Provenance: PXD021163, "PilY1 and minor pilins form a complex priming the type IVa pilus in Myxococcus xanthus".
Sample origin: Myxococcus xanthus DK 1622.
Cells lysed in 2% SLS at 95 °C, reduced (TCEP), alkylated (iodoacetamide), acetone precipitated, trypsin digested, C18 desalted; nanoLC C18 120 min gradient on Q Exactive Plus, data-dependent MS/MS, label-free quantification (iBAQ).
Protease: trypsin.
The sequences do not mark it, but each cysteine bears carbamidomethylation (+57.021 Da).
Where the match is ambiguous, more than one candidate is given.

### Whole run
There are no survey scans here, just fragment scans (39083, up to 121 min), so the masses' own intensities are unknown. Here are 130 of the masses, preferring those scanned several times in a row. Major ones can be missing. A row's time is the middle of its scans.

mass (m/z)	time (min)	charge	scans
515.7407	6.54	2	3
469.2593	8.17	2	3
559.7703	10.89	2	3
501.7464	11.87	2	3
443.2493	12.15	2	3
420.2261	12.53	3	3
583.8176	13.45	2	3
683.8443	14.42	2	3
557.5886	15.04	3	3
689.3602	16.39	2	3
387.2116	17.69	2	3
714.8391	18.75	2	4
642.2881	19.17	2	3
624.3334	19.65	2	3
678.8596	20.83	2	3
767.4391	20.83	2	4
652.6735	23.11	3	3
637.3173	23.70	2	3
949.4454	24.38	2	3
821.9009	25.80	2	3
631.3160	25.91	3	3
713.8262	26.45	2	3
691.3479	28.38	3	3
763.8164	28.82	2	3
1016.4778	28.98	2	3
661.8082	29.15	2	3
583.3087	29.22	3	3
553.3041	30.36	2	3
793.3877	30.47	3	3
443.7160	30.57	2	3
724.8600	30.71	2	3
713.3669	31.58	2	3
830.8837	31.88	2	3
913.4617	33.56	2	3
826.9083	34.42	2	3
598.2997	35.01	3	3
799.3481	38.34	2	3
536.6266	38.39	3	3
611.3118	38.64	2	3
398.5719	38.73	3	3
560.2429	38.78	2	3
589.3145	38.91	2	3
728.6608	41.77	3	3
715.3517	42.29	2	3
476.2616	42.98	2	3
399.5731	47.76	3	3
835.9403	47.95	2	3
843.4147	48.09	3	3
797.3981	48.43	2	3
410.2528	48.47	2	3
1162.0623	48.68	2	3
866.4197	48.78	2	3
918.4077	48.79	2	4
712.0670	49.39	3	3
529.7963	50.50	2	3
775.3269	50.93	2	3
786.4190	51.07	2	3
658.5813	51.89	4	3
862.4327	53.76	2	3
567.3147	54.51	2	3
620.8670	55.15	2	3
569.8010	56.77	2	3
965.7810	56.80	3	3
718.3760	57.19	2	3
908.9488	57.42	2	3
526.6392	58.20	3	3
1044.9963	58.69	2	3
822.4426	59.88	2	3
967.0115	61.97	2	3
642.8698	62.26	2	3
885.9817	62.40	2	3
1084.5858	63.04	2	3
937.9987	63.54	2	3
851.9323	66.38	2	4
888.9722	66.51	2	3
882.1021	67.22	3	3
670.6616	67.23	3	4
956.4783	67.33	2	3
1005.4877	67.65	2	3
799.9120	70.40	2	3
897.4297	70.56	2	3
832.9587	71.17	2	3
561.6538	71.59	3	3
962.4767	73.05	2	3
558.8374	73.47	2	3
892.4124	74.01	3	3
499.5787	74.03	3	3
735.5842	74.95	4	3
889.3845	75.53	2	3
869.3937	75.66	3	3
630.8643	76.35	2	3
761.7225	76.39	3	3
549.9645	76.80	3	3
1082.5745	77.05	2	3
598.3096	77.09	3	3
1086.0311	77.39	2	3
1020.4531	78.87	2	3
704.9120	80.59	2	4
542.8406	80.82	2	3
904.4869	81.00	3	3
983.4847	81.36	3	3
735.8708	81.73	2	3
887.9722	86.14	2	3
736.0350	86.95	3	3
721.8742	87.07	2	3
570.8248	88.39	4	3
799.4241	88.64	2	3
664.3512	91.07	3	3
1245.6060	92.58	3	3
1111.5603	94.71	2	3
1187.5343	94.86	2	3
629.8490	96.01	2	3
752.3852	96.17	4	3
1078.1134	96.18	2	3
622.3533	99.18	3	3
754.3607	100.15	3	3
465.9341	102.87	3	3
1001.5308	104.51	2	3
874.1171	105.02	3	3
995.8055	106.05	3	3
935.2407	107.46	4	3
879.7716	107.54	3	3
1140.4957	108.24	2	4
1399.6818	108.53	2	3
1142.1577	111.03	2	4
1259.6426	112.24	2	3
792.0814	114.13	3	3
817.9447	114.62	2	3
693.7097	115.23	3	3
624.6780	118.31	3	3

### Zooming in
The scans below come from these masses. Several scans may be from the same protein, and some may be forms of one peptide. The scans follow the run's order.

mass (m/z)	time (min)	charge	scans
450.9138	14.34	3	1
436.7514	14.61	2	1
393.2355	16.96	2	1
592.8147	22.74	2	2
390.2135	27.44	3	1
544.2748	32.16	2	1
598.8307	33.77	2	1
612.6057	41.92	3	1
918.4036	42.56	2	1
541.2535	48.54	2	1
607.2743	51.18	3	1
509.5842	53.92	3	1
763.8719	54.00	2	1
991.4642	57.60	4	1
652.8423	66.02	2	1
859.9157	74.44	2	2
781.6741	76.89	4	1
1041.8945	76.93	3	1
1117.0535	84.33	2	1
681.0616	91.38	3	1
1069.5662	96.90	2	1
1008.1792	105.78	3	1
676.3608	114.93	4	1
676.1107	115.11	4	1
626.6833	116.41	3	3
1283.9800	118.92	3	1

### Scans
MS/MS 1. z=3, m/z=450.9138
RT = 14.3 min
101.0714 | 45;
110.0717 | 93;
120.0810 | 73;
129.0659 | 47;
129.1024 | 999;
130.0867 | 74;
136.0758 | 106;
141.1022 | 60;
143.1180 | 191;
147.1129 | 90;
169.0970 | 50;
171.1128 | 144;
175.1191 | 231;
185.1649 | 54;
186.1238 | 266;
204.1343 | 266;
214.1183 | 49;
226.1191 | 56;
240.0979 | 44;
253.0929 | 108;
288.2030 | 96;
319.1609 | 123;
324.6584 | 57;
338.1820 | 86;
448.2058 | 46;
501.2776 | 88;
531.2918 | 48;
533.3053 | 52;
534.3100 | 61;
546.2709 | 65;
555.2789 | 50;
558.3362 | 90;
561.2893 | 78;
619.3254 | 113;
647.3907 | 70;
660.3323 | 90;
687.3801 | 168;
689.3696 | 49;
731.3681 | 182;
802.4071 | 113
Interpretation: IKEQYKLEN[Deamidated]GK [0.99]
Source protein: Long-chain-fatty-acid--CoA ligase (MXAN_2536, Q1D9B8)
Identified fragments: y(1) at 147.11, y(2) at 204.13, y(3) at 319.16, y(4) at 448.21, y(5) at 561.29, y(9) 2+ at 555.28, y(10) 2+ at 619.33, y(1)-H2O at 129.10, y(1)-NH3 at 130.09, y(2)-H2O at 186.12, y(9)-H2O 2+ at 546.27, int QYKL at 533.31, immonium Q at 101.07, immonium Y at 136.08

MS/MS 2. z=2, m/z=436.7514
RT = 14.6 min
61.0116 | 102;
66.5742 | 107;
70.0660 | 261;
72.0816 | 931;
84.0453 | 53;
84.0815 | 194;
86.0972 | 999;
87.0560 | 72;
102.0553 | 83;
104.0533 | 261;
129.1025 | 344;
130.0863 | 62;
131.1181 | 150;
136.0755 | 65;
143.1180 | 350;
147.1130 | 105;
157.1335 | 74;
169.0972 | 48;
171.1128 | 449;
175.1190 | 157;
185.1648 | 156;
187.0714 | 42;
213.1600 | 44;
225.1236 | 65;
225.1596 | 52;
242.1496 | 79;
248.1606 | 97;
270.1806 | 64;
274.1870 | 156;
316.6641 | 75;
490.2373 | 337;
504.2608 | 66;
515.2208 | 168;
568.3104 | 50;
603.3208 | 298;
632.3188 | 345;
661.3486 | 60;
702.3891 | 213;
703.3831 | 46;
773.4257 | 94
Interpretation: VAVISNNR [0.99]
Source protein: Long-chain-fatty-acid--CoA ligase (MXAN_2536, Q1D9B8)
Identified fragments: y(1) at 175.12, y(4) at 490.24, y(5) at 603.32, y(6) at 702.39, y(7) at 773.43, b(2) at 171.11, b(3) at 270.18, a(2) at 143.12, int VI-CO at 185.16, int VI at 213.16, immonium V at 72.08, immonium L/I at 86.10, immonium N at 87.06

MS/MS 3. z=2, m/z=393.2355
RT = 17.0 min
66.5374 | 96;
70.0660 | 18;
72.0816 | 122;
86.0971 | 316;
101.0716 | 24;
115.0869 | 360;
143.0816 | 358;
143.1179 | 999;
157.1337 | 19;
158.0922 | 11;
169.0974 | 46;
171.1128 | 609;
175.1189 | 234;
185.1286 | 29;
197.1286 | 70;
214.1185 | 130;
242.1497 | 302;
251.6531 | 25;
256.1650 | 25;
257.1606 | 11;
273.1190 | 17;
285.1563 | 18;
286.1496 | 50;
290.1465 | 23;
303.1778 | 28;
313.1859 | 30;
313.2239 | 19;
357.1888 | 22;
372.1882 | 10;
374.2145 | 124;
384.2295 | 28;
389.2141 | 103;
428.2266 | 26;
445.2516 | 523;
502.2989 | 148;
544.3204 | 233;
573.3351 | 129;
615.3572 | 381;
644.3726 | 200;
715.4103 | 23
Interpretation: GLAVAAQR [0.99]
Source protein: Long-chain-fatty-acid--CoA ligase (MXAN_2536, Q1D9B8)
Identified fragments: y(1) at 175.12, y(2) at 303.18, y(3) at 374.21, y(4) at 445.25, y(5) at 544.32, y(6) at 615.36, b(2) at 171.11, b(3) at 242.15, y(1)-NH3 at 158.09, y(2)-NH3 at 286.15, y(3)-NH3 at 357.19, y(4)-NH3 at 428.23, a(2) at 143.12, precursor-H2O 2+ at 384.23, int LA-CO at 157.13, int LA at 185.13, int AVAA at 313.19, immonium V at 72.08, immonium L/I at 86.10, immonium Q at 101.07
Probable second peptide in the scan: AAAALVDR [z=2] - b(2) at 143.08, b(3) at 214.12, b(4) at 285.16, y(2) at 290.15, y(3) at 389.21, y(4) at 502.30, y(5) at 573.34, y(6) at 644.37, y(7) at 715.41

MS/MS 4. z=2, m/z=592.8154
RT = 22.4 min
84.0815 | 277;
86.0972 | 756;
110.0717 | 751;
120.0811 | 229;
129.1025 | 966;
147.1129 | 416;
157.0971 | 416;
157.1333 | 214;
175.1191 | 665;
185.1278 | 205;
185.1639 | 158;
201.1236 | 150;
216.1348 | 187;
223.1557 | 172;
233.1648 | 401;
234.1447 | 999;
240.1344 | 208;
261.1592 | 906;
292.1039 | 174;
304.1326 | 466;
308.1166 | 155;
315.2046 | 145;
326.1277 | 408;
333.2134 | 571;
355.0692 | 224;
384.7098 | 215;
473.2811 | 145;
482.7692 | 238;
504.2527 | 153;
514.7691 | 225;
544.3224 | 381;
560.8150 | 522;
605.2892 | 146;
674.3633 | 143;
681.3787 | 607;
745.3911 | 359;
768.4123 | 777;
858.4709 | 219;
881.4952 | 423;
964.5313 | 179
Interpretation: GVM[Oxidation]LSHANIAR [0.99]
Source protein: Long-chain-fatty-acid--CoA ligase (MXAN_2536, Q1D9B8)
Identified fragments: y(1) at 175.12, y(4) at 473.28, y(5) at 544.32, y(6) at 681.38, y(7) at 768.41, y(7) 2+ at 384.71, y(8) at 881.50, y(9) 2+ at 514.77, b(2) at 157.10, b(3) at 304.13, b(5) at 504.25, y(9)-CH4SO at 964.53, y(9)-CH4SO 2+ at 482.77, b(3)-CH4SO at 240.13, a(2) at 129.10, precursor-CH4SO 2+ at 560.82, int IA-CO at 157.13, int IA at 185.13, int LS at 201.12, immonium L/I at 86.10, immonium H at 110.07

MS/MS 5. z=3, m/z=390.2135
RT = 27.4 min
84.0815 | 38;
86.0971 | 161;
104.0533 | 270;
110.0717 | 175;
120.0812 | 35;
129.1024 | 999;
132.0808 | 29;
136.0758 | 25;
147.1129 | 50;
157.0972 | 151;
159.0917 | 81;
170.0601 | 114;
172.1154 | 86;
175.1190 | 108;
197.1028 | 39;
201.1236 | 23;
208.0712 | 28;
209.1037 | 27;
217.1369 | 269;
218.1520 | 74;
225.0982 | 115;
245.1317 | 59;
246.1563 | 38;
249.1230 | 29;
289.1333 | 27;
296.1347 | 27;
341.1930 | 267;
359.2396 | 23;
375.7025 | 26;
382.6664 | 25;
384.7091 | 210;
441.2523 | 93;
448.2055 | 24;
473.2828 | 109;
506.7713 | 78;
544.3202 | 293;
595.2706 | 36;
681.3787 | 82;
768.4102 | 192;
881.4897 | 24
Against scan 4, the neutral mass is about 16.00 Da lighter. Recurring here: scan 4's b(2), y(1), y(4), y(5), y(6), y(7), y(7) 2+ and y(8). Moved by the same mass, divided by the ion's charge: scan 4's y(9) 2+ to 506.77.
Interpretation: GVMLSHANIAR [0.99]
Source protein: Long-chain-fatty-acid--CoA ligase (MXAN_2536, Q1D9B8)
Identified fragments: y(1) at 175.12, y(2) at 246.16, y(3) at 359.24, y(4) at 473.28, y(5) at 544.32, y(6) at 681.38, y(6) 2+ at 341.19, y(7) at 768.41, y(7) 2+ at 384.71, y(8) at 881.49, y(8) 2+ at 441.25, y(9) 2+ at 506.77, b(2) at 157.10, y(7)-H2O 2+ at 375.70, a(2) at 129.10, int SH-CO at 197.10, int LS at 201.12, int HA at 209.10, int ML-CO at 217.14, int SH at 225.10, int ML at 245.13, int SHA at 296.13, immonium L/I at 86.10, immonium M at 104.05, immonium H at 110.07

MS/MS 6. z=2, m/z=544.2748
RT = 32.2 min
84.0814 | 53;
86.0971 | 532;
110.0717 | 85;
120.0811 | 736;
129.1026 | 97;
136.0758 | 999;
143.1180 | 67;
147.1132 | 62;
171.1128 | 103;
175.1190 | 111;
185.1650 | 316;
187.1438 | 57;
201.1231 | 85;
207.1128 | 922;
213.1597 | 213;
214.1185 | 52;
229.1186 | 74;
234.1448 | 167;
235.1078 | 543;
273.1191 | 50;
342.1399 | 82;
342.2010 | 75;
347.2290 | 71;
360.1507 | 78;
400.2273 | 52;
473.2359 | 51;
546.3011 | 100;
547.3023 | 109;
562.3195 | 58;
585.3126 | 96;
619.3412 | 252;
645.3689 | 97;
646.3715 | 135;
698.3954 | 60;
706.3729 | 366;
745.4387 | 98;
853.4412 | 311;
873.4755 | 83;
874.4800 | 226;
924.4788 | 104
Interpretation: YAFSGGSAISK [0.99]
Source protein: Long-chain-fatty-acid--CoA ligase (MXAN_2536, Q1D9B8)
Identified fragments: y(1) at 147.11, y(2) at 234.14, y(3) at 347.23, y(6) at 562.32, y(7) at 619.34, y(8) at 706.37, y(9) at 853.44, y(10) at 924.48, b(2) at 235.11, y(1)-H2O at 129.10, a(2) at 207.11, int IS at 201.12, int GGSA at 273.12, immonium K-NH3 at 84.08, immonium L/I at 86.10, immonium F at 120.08, immonium Y at 136.08

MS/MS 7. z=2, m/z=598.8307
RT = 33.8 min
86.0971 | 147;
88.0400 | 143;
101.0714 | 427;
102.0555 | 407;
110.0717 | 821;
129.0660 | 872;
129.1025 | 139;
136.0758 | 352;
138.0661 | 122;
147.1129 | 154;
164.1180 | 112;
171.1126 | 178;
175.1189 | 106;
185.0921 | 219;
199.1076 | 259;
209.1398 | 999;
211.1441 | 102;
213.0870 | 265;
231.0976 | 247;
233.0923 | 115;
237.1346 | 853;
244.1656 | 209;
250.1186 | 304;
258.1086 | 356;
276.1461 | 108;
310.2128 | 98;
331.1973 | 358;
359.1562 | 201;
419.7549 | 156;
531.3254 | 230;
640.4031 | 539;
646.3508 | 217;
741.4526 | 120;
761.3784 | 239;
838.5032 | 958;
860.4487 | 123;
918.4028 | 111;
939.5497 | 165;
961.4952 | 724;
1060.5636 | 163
Interpretation: GAETPTPLVSPK [0.99]
Source protein: Long-chain-fatty-acid--CoA ligase (MXAN_2536, Q1D9B8)
Identified fragments: y(1) at 147.11, y(2) at 244.17, y(3) at 331.20, y(6) at 640.40, y(7) at 741.45, y(8) at 838.50, y(8) 2+ at 419.75, y(9) at 939.55, b(2) at 129.07, b(3) at 258.11, b(4) at 359.16, y(1)-H2O at 129.10, a(2) at 101.07, int PLV at 310.21, immonium L/I at 86.10, immonium E at 102.06

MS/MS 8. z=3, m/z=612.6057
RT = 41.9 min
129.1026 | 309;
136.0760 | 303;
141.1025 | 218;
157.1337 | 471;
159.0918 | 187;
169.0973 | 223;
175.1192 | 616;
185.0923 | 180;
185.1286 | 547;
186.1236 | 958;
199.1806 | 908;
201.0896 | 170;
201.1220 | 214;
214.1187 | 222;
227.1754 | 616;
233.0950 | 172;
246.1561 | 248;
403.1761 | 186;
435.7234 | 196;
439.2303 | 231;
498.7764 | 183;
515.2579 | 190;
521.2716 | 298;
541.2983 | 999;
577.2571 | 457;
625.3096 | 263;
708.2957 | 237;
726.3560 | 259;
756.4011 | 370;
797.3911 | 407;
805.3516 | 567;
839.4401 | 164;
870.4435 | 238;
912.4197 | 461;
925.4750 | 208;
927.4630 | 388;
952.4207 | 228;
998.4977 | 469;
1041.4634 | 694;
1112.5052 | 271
Interpretation: NVSAM[Oxidation]HEVFPMGTEDR [0.90]
Source protein: Long-chain-fatty-acid--CoA ligase (MXAN_2536, Q1D9B8)
Identified fragments: y(1) at 175.12, y(5) at 577.26, y(6) at 708.30, y(7) at 805.35, y(7) 2+ at 403.18, y(8) at 952.42, b(2) at 214.12, y(3)-H2O 2+ at 201.09, a(2) at 186.12
Probable second peptide in the scan: LAEDATWYTR [z=2] - b(2) at 185.13, y(3) at 439.23, y(4) at 625.31, y(5) at 726.36, y(6) at 797.39, y(7) at 912.42, y(8) at 1041.46, y(9) at 1112.51

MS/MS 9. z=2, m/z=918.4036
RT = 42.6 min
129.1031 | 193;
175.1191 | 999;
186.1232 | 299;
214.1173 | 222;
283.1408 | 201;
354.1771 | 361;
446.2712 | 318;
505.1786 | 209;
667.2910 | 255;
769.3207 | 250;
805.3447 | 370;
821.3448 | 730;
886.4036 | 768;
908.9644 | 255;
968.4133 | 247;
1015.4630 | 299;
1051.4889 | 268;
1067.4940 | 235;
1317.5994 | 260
Interpretation: NVSAMHEVFPM[Oxidation]GTEDR [0.90]
Source protein: Long-chain-fatty-acid--CoA ligase (MXAN_2536, Q1D9B8)
Identified fragments: y(1) at 175.12, y(7) at 821.34, y(8) at 968.41, y(9) at 1067.49, y(11) 2+ at 667.29, b(2) at 214.12, b(7) at 769.32, b(9) at 1015.46, b(3)-H2O at 283.14, b(4)-H2O at 354.18, a(2) at 186.12, precursor-CH4SO 2+ at 886.40

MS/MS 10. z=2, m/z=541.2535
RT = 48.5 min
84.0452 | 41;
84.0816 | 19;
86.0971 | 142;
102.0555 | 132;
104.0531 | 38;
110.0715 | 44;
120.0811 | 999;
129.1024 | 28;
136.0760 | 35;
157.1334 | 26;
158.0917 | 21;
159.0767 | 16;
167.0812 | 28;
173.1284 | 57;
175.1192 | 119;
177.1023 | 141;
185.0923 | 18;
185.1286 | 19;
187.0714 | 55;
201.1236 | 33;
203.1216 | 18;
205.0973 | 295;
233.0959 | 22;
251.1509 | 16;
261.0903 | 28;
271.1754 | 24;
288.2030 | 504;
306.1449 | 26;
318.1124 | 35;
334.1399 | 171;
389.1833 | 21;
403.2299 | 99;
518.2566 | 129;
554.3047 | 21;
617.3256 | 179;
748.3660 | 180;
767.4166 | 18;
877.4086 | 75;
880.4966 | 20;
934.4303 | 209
Interpretation: FGEMVDDLR [0.99]
Source protein: Long-chain-fatty-acid--CoA ligase (MXAN_2536, Q1D9B8)
Identified fragments: y(1) at 175.12, y(2) at 288.20, y(3) at 403.23, y(4) at 518.26, y(5) at 617.33, y(6) at 748.37, y(7) at 877.41, y(8) at 934.43, b(2) at 205.10, b(3) at 334.14, y(1)-NH3 at 158.09, y(2)-NH3 at 271.18, a(2) at 177.10, a(3) at 306.14, int GE-CO at 159.08, int GE at 187.07, int EM-CO at 233.10, int EM at 261.09, int GEM at 318.11, immonium E-H2O at 84.05, immonium L/I at 86.10, immonium E at 102.06, immonium M at 104.05, immonium F at 120.08

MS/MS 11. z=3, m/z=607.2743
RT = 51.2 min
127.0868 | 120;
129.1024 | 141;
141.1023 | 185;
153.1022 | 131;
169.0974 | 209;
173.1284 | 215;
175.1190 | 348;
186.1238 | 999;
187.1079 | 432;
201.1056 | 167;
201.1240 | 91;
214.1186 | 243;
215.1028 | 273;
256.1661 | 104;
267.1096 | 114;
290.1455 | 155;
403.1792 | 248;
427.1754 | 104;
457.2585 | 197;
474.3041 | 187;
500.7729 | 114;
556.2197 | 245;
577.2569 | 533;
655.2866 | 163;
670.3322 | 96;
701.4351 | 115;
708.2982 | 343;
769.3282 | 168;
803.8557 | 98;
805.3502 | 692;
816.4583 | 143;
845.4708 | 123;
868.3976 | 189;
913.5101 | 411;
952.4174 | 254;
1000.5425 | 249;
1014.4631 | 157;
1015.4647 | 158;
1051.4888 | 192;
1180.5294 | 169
Relative to scan 9, this peptide measures about 15.99 Da lighter. The peaks in common include that scan's b(2), b(7), b(9) and y(1). Moved by the same mass: scan 9's y(7) to 805.35, y(8) to 952.42, y(9) to 1051.49.
Interpretation: NVSAMHEVFPMGTEDR [0.99]
Source protein: Long-chain-fatty-acid--CoA ligase (MXAN_2536, Q1D9B8)
Identified fragments: y(1) at 175.12, y(2) at 290.15, y(5) at 577.26, y(6) at 708.30, y(7) at 805.35, y(7) 2+ at 403.18, y(8) at 952.42, y(9) at 1051.49, y(10) at 1180.53, y(14) 2+ at 803.86, b(2) at 214.12, b(7) at 769.33, b(8) at 868.40, b(9) at 1015.46, a(2) at 186.12, int VS-H2O at 169.10, int VS at 187.11, int HE at 267.11, int SAMH at 427.18

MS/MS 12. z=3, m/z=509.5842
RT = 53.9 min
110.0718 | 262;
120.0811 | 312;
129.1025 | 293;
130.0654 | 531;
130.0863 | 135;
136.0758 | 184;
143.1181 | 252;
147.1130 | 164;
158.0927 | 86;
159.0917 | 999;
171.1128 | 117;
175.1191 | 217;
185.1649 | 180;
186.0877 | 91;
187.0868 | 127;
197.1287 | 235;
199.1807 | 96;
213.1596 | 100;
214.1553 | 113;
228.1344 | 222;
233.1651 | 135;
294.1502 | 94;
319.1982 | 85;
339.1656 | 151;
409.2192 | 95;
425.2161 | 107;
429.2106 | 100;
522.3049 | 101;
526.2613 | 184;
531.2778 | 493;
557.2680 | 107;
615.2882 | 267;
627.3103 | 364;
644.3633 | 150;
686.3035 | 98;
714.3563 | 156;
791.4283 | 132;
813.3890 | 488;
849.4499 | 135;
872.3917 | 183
Interpretation: KN[Deamidated]GQWVWTTYSR [0.98]
Source protein: Long-chain-fatty-acid--CoA ligase (MXAN_2536, Q1D9B8)
Identified fragments: y(1) at 175.12, y(3) at 425.22, y(4) at 526.26, y(5) at 627.31, y(6) at 813.39, b(4) at 429.21, b(5) at 615.29, b(6) at 714.36, y(1)-NH3 at 158.09, immonium Y at 136.08, immonium W at 159.09

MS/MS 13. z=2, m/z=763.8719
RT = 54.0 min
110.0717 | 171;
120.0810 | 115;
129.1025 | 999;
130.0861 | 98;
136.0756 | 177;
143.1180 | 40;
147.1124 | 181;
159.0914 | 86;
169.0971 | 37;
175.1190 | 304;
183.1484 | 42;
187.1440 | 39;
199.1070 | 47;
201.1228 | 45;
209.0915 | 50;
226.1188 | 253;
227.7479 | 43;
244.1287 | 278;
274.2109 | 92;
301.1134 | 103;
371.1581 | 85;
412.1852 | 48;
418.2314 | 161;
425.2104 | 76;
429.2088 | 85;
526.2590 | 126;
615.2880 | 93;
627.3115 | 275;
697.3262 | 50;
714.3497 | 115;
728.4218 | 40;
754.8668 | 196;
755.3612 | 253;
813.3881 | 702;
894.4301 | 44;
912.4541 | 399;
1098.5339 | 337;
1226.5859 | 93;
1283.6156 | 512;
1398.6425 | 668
The same neutral mass as scan 12, in a different charge state and at about the same time. Shared peaks include that scan's b(4), b(5), b(6), y(1), y(3), y(4), y(5) and y(6).
Interpretation: KN[Deamidated]GQWVWTTYSR [0.99]
Source protein: Long-chain-fatty-acid--CoA ligase (MXAN_2536, Q1D9B8)
Identified fragments: y(1) at 175.12, y(3) at 425.21, y(4) at 526.26, y(5) at 627.31, y(6) at 813.39, y(7) at 912.45, y(8) at 1098.53, y(9) at 1226.59, y(10) at 1283.62, y(11) at 1398.64, b(2) at 244.13, b(4) at 429.21, b(5) at 615.29, b(6) at 714.35, b(2)-H2O at 226.12, b(4)-NH3 at 412.19, b(6)-NH3 at 697.33, precursor-H2O 2+ at 754.87, precursor-NH3 2+ at 755.36, int N[Deamidated]GQ at 301.11, immonium Y at 136.08, immonium W at 159.09

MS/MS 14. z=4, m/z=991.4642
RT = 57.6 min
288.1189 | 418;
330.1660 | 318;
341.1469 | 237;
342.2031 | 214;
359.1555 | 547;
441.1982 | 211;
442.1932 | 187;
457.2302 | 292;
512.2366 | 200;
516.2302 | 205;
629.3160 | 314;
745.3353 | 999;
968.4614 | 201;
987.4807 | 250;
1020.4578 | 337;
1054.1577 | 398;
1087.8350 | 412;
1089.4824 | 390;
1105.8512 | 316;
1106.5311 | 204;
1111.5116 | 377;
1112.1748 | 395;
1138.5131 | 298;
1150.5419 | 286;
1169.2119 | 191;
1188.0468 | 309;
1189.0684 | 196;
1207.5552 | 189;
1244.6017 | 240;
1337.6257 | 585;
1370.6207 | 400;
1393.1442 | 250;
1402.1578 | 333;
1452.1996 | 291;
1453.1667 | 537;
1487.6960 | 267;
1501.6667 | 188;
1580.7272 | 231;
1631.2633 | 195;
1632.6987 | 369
Interpretation: VEIDTAATGEASQGEIVVHGHNVM[Oxidation]MGYYNKPEENEK [0.75]; else VEIDTAATGEASQGEIVVH[Oxidation]GHNVMMGYYNKPEENEK [0.05]; else VEIDTAATGEASQGEIVVHGHNVMM[Oxidation]GYYNKPEENEK [0.05]
These differ only in where the modification sits.
Source protein: a variant or close relative of Long-chain-fatty-acid--CoA ligase (MXAN_2536, Q1D9B8)
Identified fragments for the first candidate: y(6) at 745.34, y(9) at 1150.54, y(11) at 1370.62, y(12) at 1501.67, y(25) 2+ at 1453.17, y(30) 3+ at 1112.17, b(3) at 342.20, b(4) at 457.23, b(6) at 629.32, b(31) 3+ at 1105.85, int DTA at 288.12, int IDT at 330.17, int DTAA at 359.16

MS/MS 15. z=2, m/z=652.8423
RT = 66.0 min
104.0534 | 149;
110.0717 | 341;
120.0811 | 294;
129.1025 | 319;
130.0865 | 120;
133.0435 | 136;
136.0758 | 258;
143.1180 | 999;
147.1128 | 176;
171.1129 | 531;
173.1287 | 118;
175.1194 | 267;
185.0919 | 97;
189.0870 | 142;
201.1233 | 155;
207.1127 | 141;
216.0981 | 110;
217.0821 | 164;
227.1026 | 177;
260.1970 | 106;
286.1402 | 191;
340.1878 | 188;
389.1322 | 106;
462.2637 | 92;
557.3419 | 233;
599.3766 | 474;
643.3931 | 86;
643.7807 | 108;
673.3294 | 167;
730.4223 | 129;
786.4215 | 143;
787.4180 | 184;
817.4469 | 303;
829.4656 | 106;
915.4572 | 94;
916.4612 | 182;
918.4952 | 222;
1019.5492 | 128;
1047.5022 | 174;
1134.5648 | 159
Interpretation: GLDTTSMPELLK [0.99]
Source protein: Long-chain-fatty-acid--CoA ligase (MXAN_2536, Q1D9B8)
Identified fragments: y(1) at 147.11, y(2) at 260.20, y(5) at 599.38, y(6) at 730.42, y(7) at 817.45, y(8) at 918.50, y(9) at 1019.55, y(10) at 1134.56, b(2) at 171.11, b(3) at 286.14, y(1)-H2O at 129.10, y(1)-NH3 at 130.09, a(2) at 143.12, int TS at 189.09, int DT at 217.08, int PE at 227.10, int PEL at 340.19, immonium M at 104.05

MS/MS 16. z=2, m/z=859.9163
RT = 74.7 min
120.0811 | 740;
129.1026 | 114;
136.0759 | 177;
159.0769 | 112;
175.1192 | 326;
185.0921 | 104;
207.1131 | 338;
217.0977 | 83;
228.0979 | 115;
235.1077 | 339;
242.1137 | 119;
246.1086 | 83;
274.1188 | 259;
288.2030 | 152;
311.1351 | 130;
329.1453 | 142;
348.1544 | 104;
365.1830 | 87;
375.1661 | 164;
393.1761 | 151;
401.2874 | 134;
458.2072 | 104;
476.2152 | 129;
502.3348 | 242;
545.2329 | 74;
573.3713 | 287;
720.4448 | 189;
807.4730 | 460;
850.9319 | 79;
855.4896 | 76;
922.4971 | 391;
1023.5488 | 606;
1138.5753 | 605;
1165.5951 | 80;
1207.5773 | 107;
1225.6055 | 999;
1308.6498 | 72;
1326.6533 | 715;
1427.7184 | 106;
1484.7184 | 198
Interpretation: FSGTTSDTDSFATLLR [0.99]
Source protein: Long-chain-fatty-acid--CoA ligase (MXAN_2536, Q1D9B8)
Identified fragments: y(1) at 175.12, y(2) at 288.20, y(3) at 401.29, y(4) at 502.33, y(5) at 573.37, y(6) at 720.44, y(7) at 807.47, y(8) at 922.50, y(9) at 1023.55, y(10) at 1138.58, y(11) at 1225.61, y(12) at 1326.65, y(14) at 1484.72, b(2) at 235.11, b(4) at 393.18, y(12)-H2O at 1308.65, b(2)-H2O at 217.10, b(3)-H2O at 274.12, b(4)-H2O at 375.17, b(5)-H2O at 476.22, a(2) at 207.11, a(4) at 365.18, int GT at 159.08, int SGT-H2O at 228.10, int SGT at 246.11, immonium F at 120.08

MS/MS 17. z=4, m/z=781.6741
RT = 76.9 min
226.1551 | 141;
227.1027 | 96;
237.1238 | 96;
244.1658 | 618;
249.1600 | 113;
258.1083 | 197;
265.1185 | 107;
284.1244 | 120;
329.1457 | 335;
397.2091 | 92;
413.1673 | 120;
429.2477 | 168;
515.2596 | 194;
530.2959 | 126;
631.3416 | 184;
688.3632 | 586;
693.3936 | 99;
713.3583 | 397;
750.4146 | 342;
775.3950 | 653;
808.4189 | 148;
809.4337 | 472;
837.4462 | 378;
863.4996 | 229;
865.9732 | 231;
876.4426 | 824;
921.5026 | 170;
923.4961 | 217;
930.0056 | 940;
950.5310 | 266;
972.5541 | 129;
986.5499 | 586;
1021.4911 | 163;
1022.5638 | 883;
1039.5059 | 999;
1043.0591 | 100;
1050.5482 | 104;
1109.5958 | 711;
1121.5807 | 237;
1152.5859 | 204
Interpretation: RGAETPTPLVSPKPADLAGLIYTSGTTGQPK [0.99]
Source protein: Long-chain-fatty-acid--CoA ligase (MXAN_2536, Q1D9B8)
Identified fragments: y(2) at 244.17, y(4) at 429.25, y(5) at 530.30, y(6) at 631.34, y(7) at 688.36, y(8) at 775.40, y(9) at 876.44, y(10) at 1039.51, y(11) at 1152.59, b(5) at 515.26, b(7) at 713.36, b(9) at 923.50, b(10) at 1022.56, b(11) at 1109.60, b(16) 2+ at 809.43, b(17) 2+ at 865.97, b(19) 2+ at 930.01, b(20) 2+ at 986.55, y(2)-H2O at 226.16, y(10)-H2O at 1021.49, int YT-CO at 237.12, int GAE at 258.11, int YT at 265.12, int PAD at 284.12, int TPTP at 397.21

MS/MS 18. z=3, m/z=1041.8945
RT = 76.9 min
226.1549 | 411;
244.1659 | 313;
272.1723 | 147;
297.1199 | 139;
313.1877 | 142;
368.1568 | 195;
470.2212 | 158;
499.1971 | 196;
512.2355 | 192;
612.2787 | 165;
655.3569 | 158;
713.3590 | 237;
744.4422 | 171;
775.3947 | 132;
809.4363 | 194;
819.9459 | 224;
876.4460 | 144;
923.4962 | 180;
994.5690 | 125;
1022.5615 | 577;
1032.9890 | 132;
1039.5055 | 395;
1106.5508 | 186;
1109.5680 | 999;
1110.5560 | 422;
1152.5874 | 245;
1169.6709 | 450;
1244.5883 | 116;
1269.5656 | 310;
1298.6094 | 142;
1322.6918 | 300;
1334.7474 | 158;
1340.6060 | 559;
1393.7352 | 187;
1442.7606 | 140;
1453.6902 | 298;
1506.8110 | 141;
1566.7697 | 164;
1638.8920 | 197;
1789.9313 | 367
The same neutral mass as scan 17, at another charge and at about the same time. Shared peaks include that scan's b(9), b(10), b(16) 2+, y(2), y(8), y(9), y(10) and y(11).
Interpretation: RGAETPTPLVSPKPADLAGLIYTSGTTGQPK [0.90]
Source protein: Long-chain-fatty-acid--CoA ligase (MXAN_2536, Q1D9B8)
Identified fragments: y(2) at 244.17, y(8) at 775.39, y(9) at 876.45, y(10) at 1039.51, y(11) at 1152.59, y(13) at 1322.69, y(14) at 1393.74, y(15) at 1506.81, y(18) at 1789.93, b(7) at 713.36, b(9) at 923.50, b(10) at 1022.56, b(13) at 1334.75, b(16) 2+ at 809.44, y(2)-H2O at 226.15, a(10) at 994.57, int SPK at 313.19
Probable second peptide in the scan: GTGVEPVGTDPGTGLPLYVPR [z=2] - y(2) at 272.17, y(6) at 744.44, y(11) at 1169.67, y(14) at 1442.76, y(16) at 1638.89

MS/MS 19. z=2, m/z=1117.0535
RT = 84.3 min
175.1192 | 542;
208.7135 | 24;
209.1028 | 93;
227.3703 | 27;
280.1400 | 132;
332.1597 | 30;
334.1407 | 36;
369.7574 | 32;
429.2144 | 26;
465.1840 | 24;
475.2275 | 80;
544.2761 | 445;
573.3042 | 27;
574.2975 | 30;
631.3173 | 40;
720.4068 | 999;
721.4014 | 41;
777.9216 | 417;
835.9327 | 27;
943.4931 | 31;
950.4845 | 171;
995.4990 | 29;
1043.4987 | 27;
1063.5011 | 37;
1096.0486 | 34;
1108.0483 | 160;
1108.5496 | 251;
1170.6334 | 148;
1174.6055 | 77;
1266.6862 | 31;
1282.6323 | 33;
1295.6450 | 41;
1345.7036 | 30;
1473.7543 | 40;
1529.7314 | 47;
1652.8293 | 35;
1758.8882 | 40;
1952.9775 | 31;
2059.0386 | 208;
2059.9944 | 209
Interpretation: FGEMVDDLRGGLAQLGVGAGDR [0.90]
Source protein: Long-chain-fatty-acid--CoA ligase (MXAN_2536, Q1D9B8)
Identified fragments: y(1) at 175.12, y(5) at 475.23, y(6) at 574.30, y(7) at 631.32, y(10) at 943.49, y(13) at 1170.63, y(15) 2+ at 720.41, y(16) 2+ at 777.92, y(19) 2+ at 950.48, b(3) at 334.14, b(4) at 465.18, b(9) at 1063.50, b(17) at 1758.89, y(17)-NH3 at 1652.83, precursor-H2O 2+ at 1108.05, precursor-NH3 2+ at 1108.55

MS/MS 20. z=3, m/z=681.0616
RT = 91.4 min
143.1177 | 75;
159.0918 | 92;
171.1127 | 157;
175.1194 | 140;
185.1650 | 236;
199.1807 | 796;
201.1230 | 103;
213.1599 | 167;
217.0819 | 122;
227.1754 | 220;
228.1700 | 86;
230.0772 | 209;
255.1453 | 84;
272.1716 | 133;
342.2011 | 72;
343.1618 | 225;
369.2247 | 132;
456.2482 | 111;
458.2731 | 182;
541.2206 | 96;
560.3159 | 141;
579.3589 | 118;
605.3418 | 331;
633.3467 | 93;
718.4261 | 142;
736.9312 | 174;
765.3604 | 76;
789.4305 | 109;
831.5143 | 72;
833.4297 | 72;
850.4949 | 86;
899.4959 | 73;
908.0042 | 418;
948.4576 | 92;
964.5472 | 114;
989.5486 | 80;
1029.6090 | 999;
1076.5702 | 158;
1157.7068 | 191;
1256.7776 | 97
Interpretation: IIDNLSEVKPTLLFSVPR [0.99]
Source protein: Long-chain-fatty-acid--CoA ligase (MXAN_2536, Q1D9B8)
Identified fragments: y(1) at 175.12, y(2) at 272.17, y(4) at 458.27, y(5) at 605.34, y(6) at 718.43, y(7) at 831.51, y(9) at 1029.61, y(10) at 1157.71, y(10) 2+ at 579.36, y(11) at 1256.78, y(13) 2+ at 736.93, y(15) 2+ at 850.49, y(16) 2+ at 908.00, y(17) 2+ at 964.55, b(2) at 227.18, b(3) at 342.20, b(4) at 456.25, y(2)-NH3 at 255.15, y(16)-NH3 2+ at 899.50, a(2) at 199.18, int LS at 201.12, int SE at 217.08, int VK at 228.17, int DN at 230.08, int IDN at 343.16

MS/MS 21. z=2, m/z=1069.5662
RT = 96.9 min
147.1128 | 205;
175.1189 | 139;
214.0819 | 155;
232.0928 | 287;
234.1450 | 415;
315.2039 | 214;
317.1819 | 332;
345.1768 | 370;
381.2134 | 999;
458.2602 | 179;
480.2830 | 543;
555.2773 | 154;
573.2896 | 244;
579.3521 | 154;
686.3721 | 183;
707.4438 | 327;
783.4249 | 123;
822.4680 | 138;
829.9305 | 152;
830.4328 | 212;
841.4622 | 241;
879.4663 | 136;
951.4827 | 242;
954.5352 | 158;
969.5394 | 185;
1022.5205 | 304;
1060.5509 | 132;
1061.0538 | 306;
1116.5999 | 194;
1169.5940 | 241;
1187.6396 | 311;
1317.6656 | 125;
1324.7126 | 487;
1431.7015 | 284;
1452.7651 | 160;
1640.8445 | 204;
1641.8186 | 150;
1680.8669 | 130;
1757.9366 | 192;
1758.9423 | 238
Interpretation: SSGLLDLQHAFFDKVVFSK [0.99]
Source protein: Long-chain-fatty-acid--CoA ligase (MXAN_2536, Q1D9B8)
Identified fragments: y(1) at 147.11, y(2) at 234.15, y(3) at 381.21, y(4) at 480.28, y(5) at 579.35, y(6) at 707.44, y(7) at 822.47, y(8) at 969.54, y(9) at 1116.60, y(10) at 1187.64, y(11) at 1324.71, y(12) at 1452.77, y(13) 2+ at 783.42, y(14) at 1680.87, b(3) at 232.09, b(4) at 345.18, b(5) at 458.26, b(6) at 573.29, b(7) at 686.37, b(9) at 951.48, b(10) at 1022.52, b(11) at 1169.59, b(13) at 1431.70, b(15) 2+ at 829.93, b(16) at 1757.94, b(16) 2+ at 879.47, b(3)-H2O at 214.08, b(6)-H2O at 555.28, b(15)-H2O at 1640.84, b(15)-NH3 at 1641.82, a(4) at 317.18, precursor-H2O 2+ at 1060.55, precursor-NH3 2+ at 1061.05, b(15) 2+ M+1 at 830.43, b(16) M+1 at 1758.94

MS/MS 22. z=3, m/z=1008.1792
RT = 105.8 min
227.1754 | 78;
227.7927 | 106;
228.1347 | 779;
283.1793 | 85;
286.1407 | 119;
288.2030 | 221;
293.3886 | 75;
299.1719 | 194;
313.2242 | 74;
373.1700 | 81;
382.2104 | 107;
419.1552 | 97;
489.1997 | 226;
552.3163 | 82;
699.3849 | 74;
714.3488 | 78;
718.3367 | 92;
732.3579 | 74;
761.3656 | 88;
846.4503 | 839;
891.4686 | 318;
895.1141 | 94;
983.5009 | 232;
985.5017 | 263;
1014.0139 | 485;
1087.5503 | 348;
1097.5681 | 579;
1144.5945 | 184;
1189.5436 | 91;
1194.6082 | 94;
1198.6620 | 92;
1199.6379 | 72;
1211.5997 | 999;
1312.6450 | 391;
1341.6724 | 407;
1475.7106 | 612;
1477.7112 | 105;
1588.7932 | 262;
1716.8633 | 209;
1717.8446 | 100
Interpretation: VSIGDYTLFGPGVQIYTPMHPFNAELR [0.90]
Source protein: Maltose O-acetyltransferase (MXAN_3892, Q1D5K1)
Identified fragments: y(2) at 288.20, y(7) at 846.45, y(8) at 983.50, y(10) at 1211.60, y(11) at 1312.65, y(12) at 1475.71, y(13) at 1588.79, y(14) at 1716.86, y(17) 2+ at 985.50, y(18) 2+ at 1014.01, y(19) 2+ at 1087.55, y(21) 2+ at 1194.61, b(7)-H2O at 718.34, int VQ at 228.13, int IGD at 286.14, int SIGD at 373.17, int PGVQ at 382.21

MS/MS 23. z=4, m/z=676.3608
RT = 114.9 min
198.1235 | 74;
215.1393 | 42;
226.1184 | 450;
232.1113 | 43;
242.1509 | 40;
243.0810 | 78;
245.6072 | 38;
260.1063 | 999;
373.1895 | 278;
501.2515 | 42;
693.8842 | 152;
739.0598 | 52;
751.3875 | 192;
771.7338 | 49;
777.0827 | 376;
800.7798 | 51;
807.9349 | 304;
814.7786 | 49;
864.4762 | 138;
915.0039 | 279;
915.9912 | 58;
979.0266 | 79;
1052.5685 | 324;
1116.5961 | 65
Interpretation: MQLPQFQTLIDIFKRSTSTFGSR picked at isotope +1 [0.90]
Source protein: Long-chain-fatty-acid--CoA ligase (MXAN_2536, Q1D9B8)
Identified fragments: y(12) 2+ at 693.88, y(13) 2+ at 751.39, y(14) 2+ at 807.93, y(15) 2+ at 864.48, y(16) 2+ at 915.00, y(17) 2+ at 979.03, y(18) 2+ at 1052.57, y(19) 2+ at 1116.60, y(20) 3+ at 777.08, y(21) 3+ at 814.78, b(2) at 260.11, b(3) at 373.19, b(2)-NH3 at 243.08, a(2) at 232.11, int PQ-CO at 198.12, int TL at 215.14, int PQ at 226.12, int QL at 242.15

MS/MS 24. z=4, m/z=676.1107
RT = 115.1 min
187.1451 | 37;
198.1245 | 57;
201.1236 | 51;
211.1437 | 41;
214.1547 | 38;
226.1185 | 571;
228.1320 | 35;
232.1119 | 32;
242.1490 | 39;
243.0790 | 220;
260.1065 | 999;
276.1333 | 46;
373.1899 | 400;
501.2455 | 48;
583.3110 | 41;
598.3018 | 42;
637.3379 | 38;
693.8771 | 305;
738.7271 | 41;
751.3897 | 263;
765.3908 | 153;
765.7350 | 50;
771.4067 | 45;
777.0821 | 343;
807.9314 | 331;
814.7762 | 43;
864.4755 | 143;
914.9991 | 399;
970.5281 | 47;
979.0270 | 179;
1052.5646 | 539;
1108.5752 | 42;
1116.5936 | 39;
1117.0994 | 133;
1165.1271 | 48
Interpretation: MQLPQFQTLIDIFKRSTSTFGSR [0.99]
Source protein: Long-chain-fatty-acid--CoA ligase (MXAN_2536, Q1D9B8)
Identified fragments: y(11) 2+ at 637.34, y(12) 2+ at 693.88, y(13) 2+ at 751.39, y(14) 2+ at 807.93, y(15) 2+ at 864.48, y(16) 2+ at 915.00, y(17) 2+ at 979.03, y(18) 2+ at 1052.56, y(19) 2+ at 1116.59, y(20) 2+ at 1165.13, y(20) 3+ at 777.08, y(21) 3+ at 814.78, b(2) at 260.11, b(3) at 373.19, b(5) at 598.30, y(10)-H2O at 1108.58, b(2)-NH3 at 243.08, a(2) at 232.11, int PQ-CO at 198.12, int LP at 211.14, int QL-CO at 214.15, int PQ at 226.12, int QL at 242.15, int QF at 276.13, int PQFQ at 501.25

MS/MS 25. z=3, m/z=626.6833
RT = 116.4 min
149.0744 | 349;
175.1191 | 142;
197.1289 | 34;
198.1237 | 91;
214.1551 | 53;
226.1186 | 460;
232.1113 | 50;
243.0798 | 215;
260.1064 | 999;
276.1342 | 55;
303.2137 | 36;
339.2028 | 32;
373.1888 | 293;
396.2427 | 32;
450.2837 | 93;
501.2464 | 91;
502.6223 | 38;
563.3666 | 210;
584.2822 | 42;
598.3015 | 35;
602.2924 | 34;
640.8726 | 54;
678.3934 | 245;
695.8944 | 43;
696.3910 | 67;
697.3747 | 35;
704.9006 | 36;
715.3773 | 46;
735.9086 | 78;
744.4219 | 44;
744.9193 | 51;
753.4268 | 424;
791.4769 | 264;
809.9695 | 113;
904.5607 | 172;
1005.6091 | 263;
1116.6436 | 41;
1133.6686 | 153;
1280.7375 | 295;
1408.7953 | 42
Against scan 24, this peptide measures about 823.39 Da lighter. Shared peaks include that scan's b(2), b(3) and b(5). Moved by the same mass, divided by the ion's charge: that scan's y(14) 2+ to 396.24 (y(6) 2+ here), y(18) 2+ to 640.87 (y(10) 2+ here), y(19) 2+ to 704.90 (y(11) 2+ here), y(20) 2+ to 753.43 (y(12) 2+ here), y(20) 3+ to 502.62 (y(12) 3+ here).
Interpretation: MQLPQFQTLIDIFKR [0.99]
Source protein: Long-chain-fatty-acid--CoA ligase (MXAN_2536, Q1D9B8)
Identified fragments: y(1) at 175.12, y(2) at 303.21, y(3) at 450.28, y(4) at 563.37, y(5) at 678.39, y(6) at 791.48, y(6) 2+ at 396.24, y(7) at 904.56, y(8) at 1005.61, y(9) at 1133.67, y(10) at 1280.74, y(10) 2+ at 640.87, y(11) at 1408.80, y(11) 2+ at 704.90, y(12) 2+ at 753.43, y(12) 3+ at 502.62, y(13) 2+ at 809.97, b(2) at 260.11, b(3) at 373.19, b(5) at 598.30, y(9)-NH3 at 1116.64, y(11)-H2O 2+ at 695.89, y(11)-NH3 2+ at 696.39, y(12)-H2O 2+ at 744.42, y(12)-NH3 2+ at 744.92, b(2)-NH3 at 243.08, a(2) at 232.11, int PQ-CO at 198.12, int PQ at 226.12, int QF at 276.13, int QLP at 339.20, int PQFQ at 501.25, int PQFQT at 602.29, int PQFQTL at 715.38

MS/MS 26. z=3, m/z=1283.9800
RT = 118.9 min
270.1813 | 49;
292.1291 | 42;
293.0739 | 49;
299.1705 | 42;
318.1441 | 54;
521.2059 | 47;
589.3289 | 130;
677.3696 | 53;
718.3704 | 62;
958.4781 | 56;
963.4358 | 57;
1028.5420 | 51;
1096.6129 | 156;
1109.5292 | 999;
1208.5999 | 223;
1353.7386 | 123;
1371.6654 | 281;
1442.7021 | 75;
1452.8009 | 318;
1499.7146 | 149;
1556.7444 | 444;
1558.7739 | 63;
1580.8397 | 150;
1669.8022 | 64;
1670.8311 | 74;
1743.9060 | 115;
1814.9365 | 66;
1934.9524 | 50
Interpretation: VAVISNNRLEWAVGAYATYTLGGAYVPMYESQQVK picked at isotope +1 [0.90]
Source protein: Long-chain-fatty-acid--CoA ligase (MXAN_2536, Q1D9B8)
Identified fragments: y(5) at 589.33, y(6) at 718.37, y(9) at 1109.53, y(10) at 1208.60, y(11) at 1371.67, y(12) at 1442.70, y(13) at 1499.71, y(14) at 1556.74, y(15) at 1669.80, b(3) at 270.18, b(10) at 1096.61, b(12) at 1353.74, b(12) 2+ at 677.37, b(13) at 1452.80, b(15) at 1580.84, b(16) at 1743.91, b(17) at 1814.94, y(17)-H2O 2+ at 958.48, int GAY at 292.13, int AVGA at 299.17, int PMYE at 521.21

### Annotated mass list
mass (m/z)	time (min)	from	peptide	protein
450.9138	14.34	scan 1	IKEQYKLEN[Deamidated]GK	Long-chain-fatty-acid--CoA ligase (Q1D9B8)
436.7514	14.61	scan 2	VAVISNNR	Long-chain-fatty-acid--CoA ligase (Q1D9B8)
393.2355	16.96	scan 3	GLAVAAQR	Long-chain-fatty-acid--CoA ligase (Q1D9B8)
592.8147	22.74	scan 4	GVM[Oxidation]LSHANIAR	Long-chain-fatty-acid--CoA ligase (Q1D9B8)
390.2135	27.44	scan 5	GVMLSHANIAR	Long-chain-fatty-acid--CoA ligase (Q1D9B8)
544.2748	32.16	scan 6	YAFSGGSAISK	Long-chain-fatty-acid--CoA ligase (Q1D9B8)
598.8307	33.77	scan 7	GAETPTPLVSPK	Long-chain-fatty-acid--CoA ligase (Q1D9B8)
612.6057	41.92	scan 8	NVSAM[Oxidation]HEVFPMGTEDR	Long-chain-fatty-acid--CoA ligase (Q1D9B8)
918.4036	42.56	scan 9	NVSAMHEVFPM[Oxidation]GTEDR	Long-chain-fatty-acid--CoA ligase (Q1D9B8)
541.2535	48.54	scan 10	FGEMVDDLR	Long-chain-fatty-acid--CoA ligase (Q1D9B8)
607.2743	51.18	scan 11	NVSAMHEVFPMGTEDR	Long-chain-fatty-acid--CoA ligase (Q1D9B8)
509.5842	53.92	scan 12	KN[Deamidated]GQWVWTTYSR	Long-chain-fatty-acid--CoA ligase (Q1D9B8)
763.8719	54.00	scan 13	KN[Deamidated]GQWVWTTYSR	Long-chain-fatty-acid--CoA ligase (Q1D9B8)
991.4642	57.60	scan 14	VEIDTAATGEASQGEIVVHGHNVM[Oxidation]MGYYNKPEENEK (site uncertain)	a variant or close relative of Long-chain-fatty-acid--CoA ligase (Q1D9B8)
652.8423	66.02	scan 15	GLDTTSMPELLK	Long-chain-fatty-acid--CoA ligase (Q1D9B8)
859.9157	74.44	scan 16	FSGTTSDTDSFATLLR	Long-chain-fatty-acid--CoA ligase (Q1D9B8)
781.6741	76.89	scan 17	RGAETPTPLVSPKPADLAGLIYTSGTTGQPK	Long-chain-fatty-acid--CoA ligase (Q1D9B8)
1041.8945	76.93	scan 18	RGAETPTPLVSPKPADLAGLIYTSGTTGQPK	Long-chain-fatty-acid--CoA ligase (Q1D9B8)
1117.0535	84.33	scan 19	FGEMVDDLRGGLAQLGVGAGDR	Long-chain-fatty-acid--CoA ligase (Q1D9B8)
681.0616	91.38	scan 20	IIDNLSEVKPTLLFSVPR	Long-chain-fatty-acid--CoA ligase (Q1D9B8)
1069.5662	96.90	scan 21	SSGLLDLQHAFFDKVVFSK	Long-chain-fatty-acid--CoA ligase (Q1D9B8)
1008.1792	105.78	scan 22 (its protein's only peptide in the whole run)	VSIGDYTLFGPGVQIYTPMHPFNAELR	Maltose O-acetyltransferase (Q1D5K1) (rests on one peptide)
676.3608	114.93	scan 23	MQLPQFQTLIDIFKRSTSTFGSR picked at isotope +1	Long-chain-fatty-acid--CoA ligase (Q1D9B8)
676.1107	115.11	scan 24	MQLPQFQTLIDIFKRSTSTFGSR	Long-chain-fatty-acid--CoA ligase (Q1D9B8)
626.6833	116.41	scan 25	MQLPQFQTLIDIFKR	Long-chain-fatty-acid--CoA ligase (Q1D9B8)
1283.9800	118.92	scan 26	VAVISNNRLEWAVGAYATYTLGGAYVPMYESQQVK picked at isotope +1	Long-chain-fatty-acid--CoA ligase (Q1D9B8)

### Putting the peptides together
- Scans 1, 2, 3, 4, 5, 6, 7, 8, 9, 10, 11, 12, 13, 14, 15, 16, 17, 18, 19, 20, 21, 23, 24, 25 and 26: 19 peptides of Long-chain-fatty-acid--CoA ligase (MXAN_2536, Q1D9B8) or of its close relatives.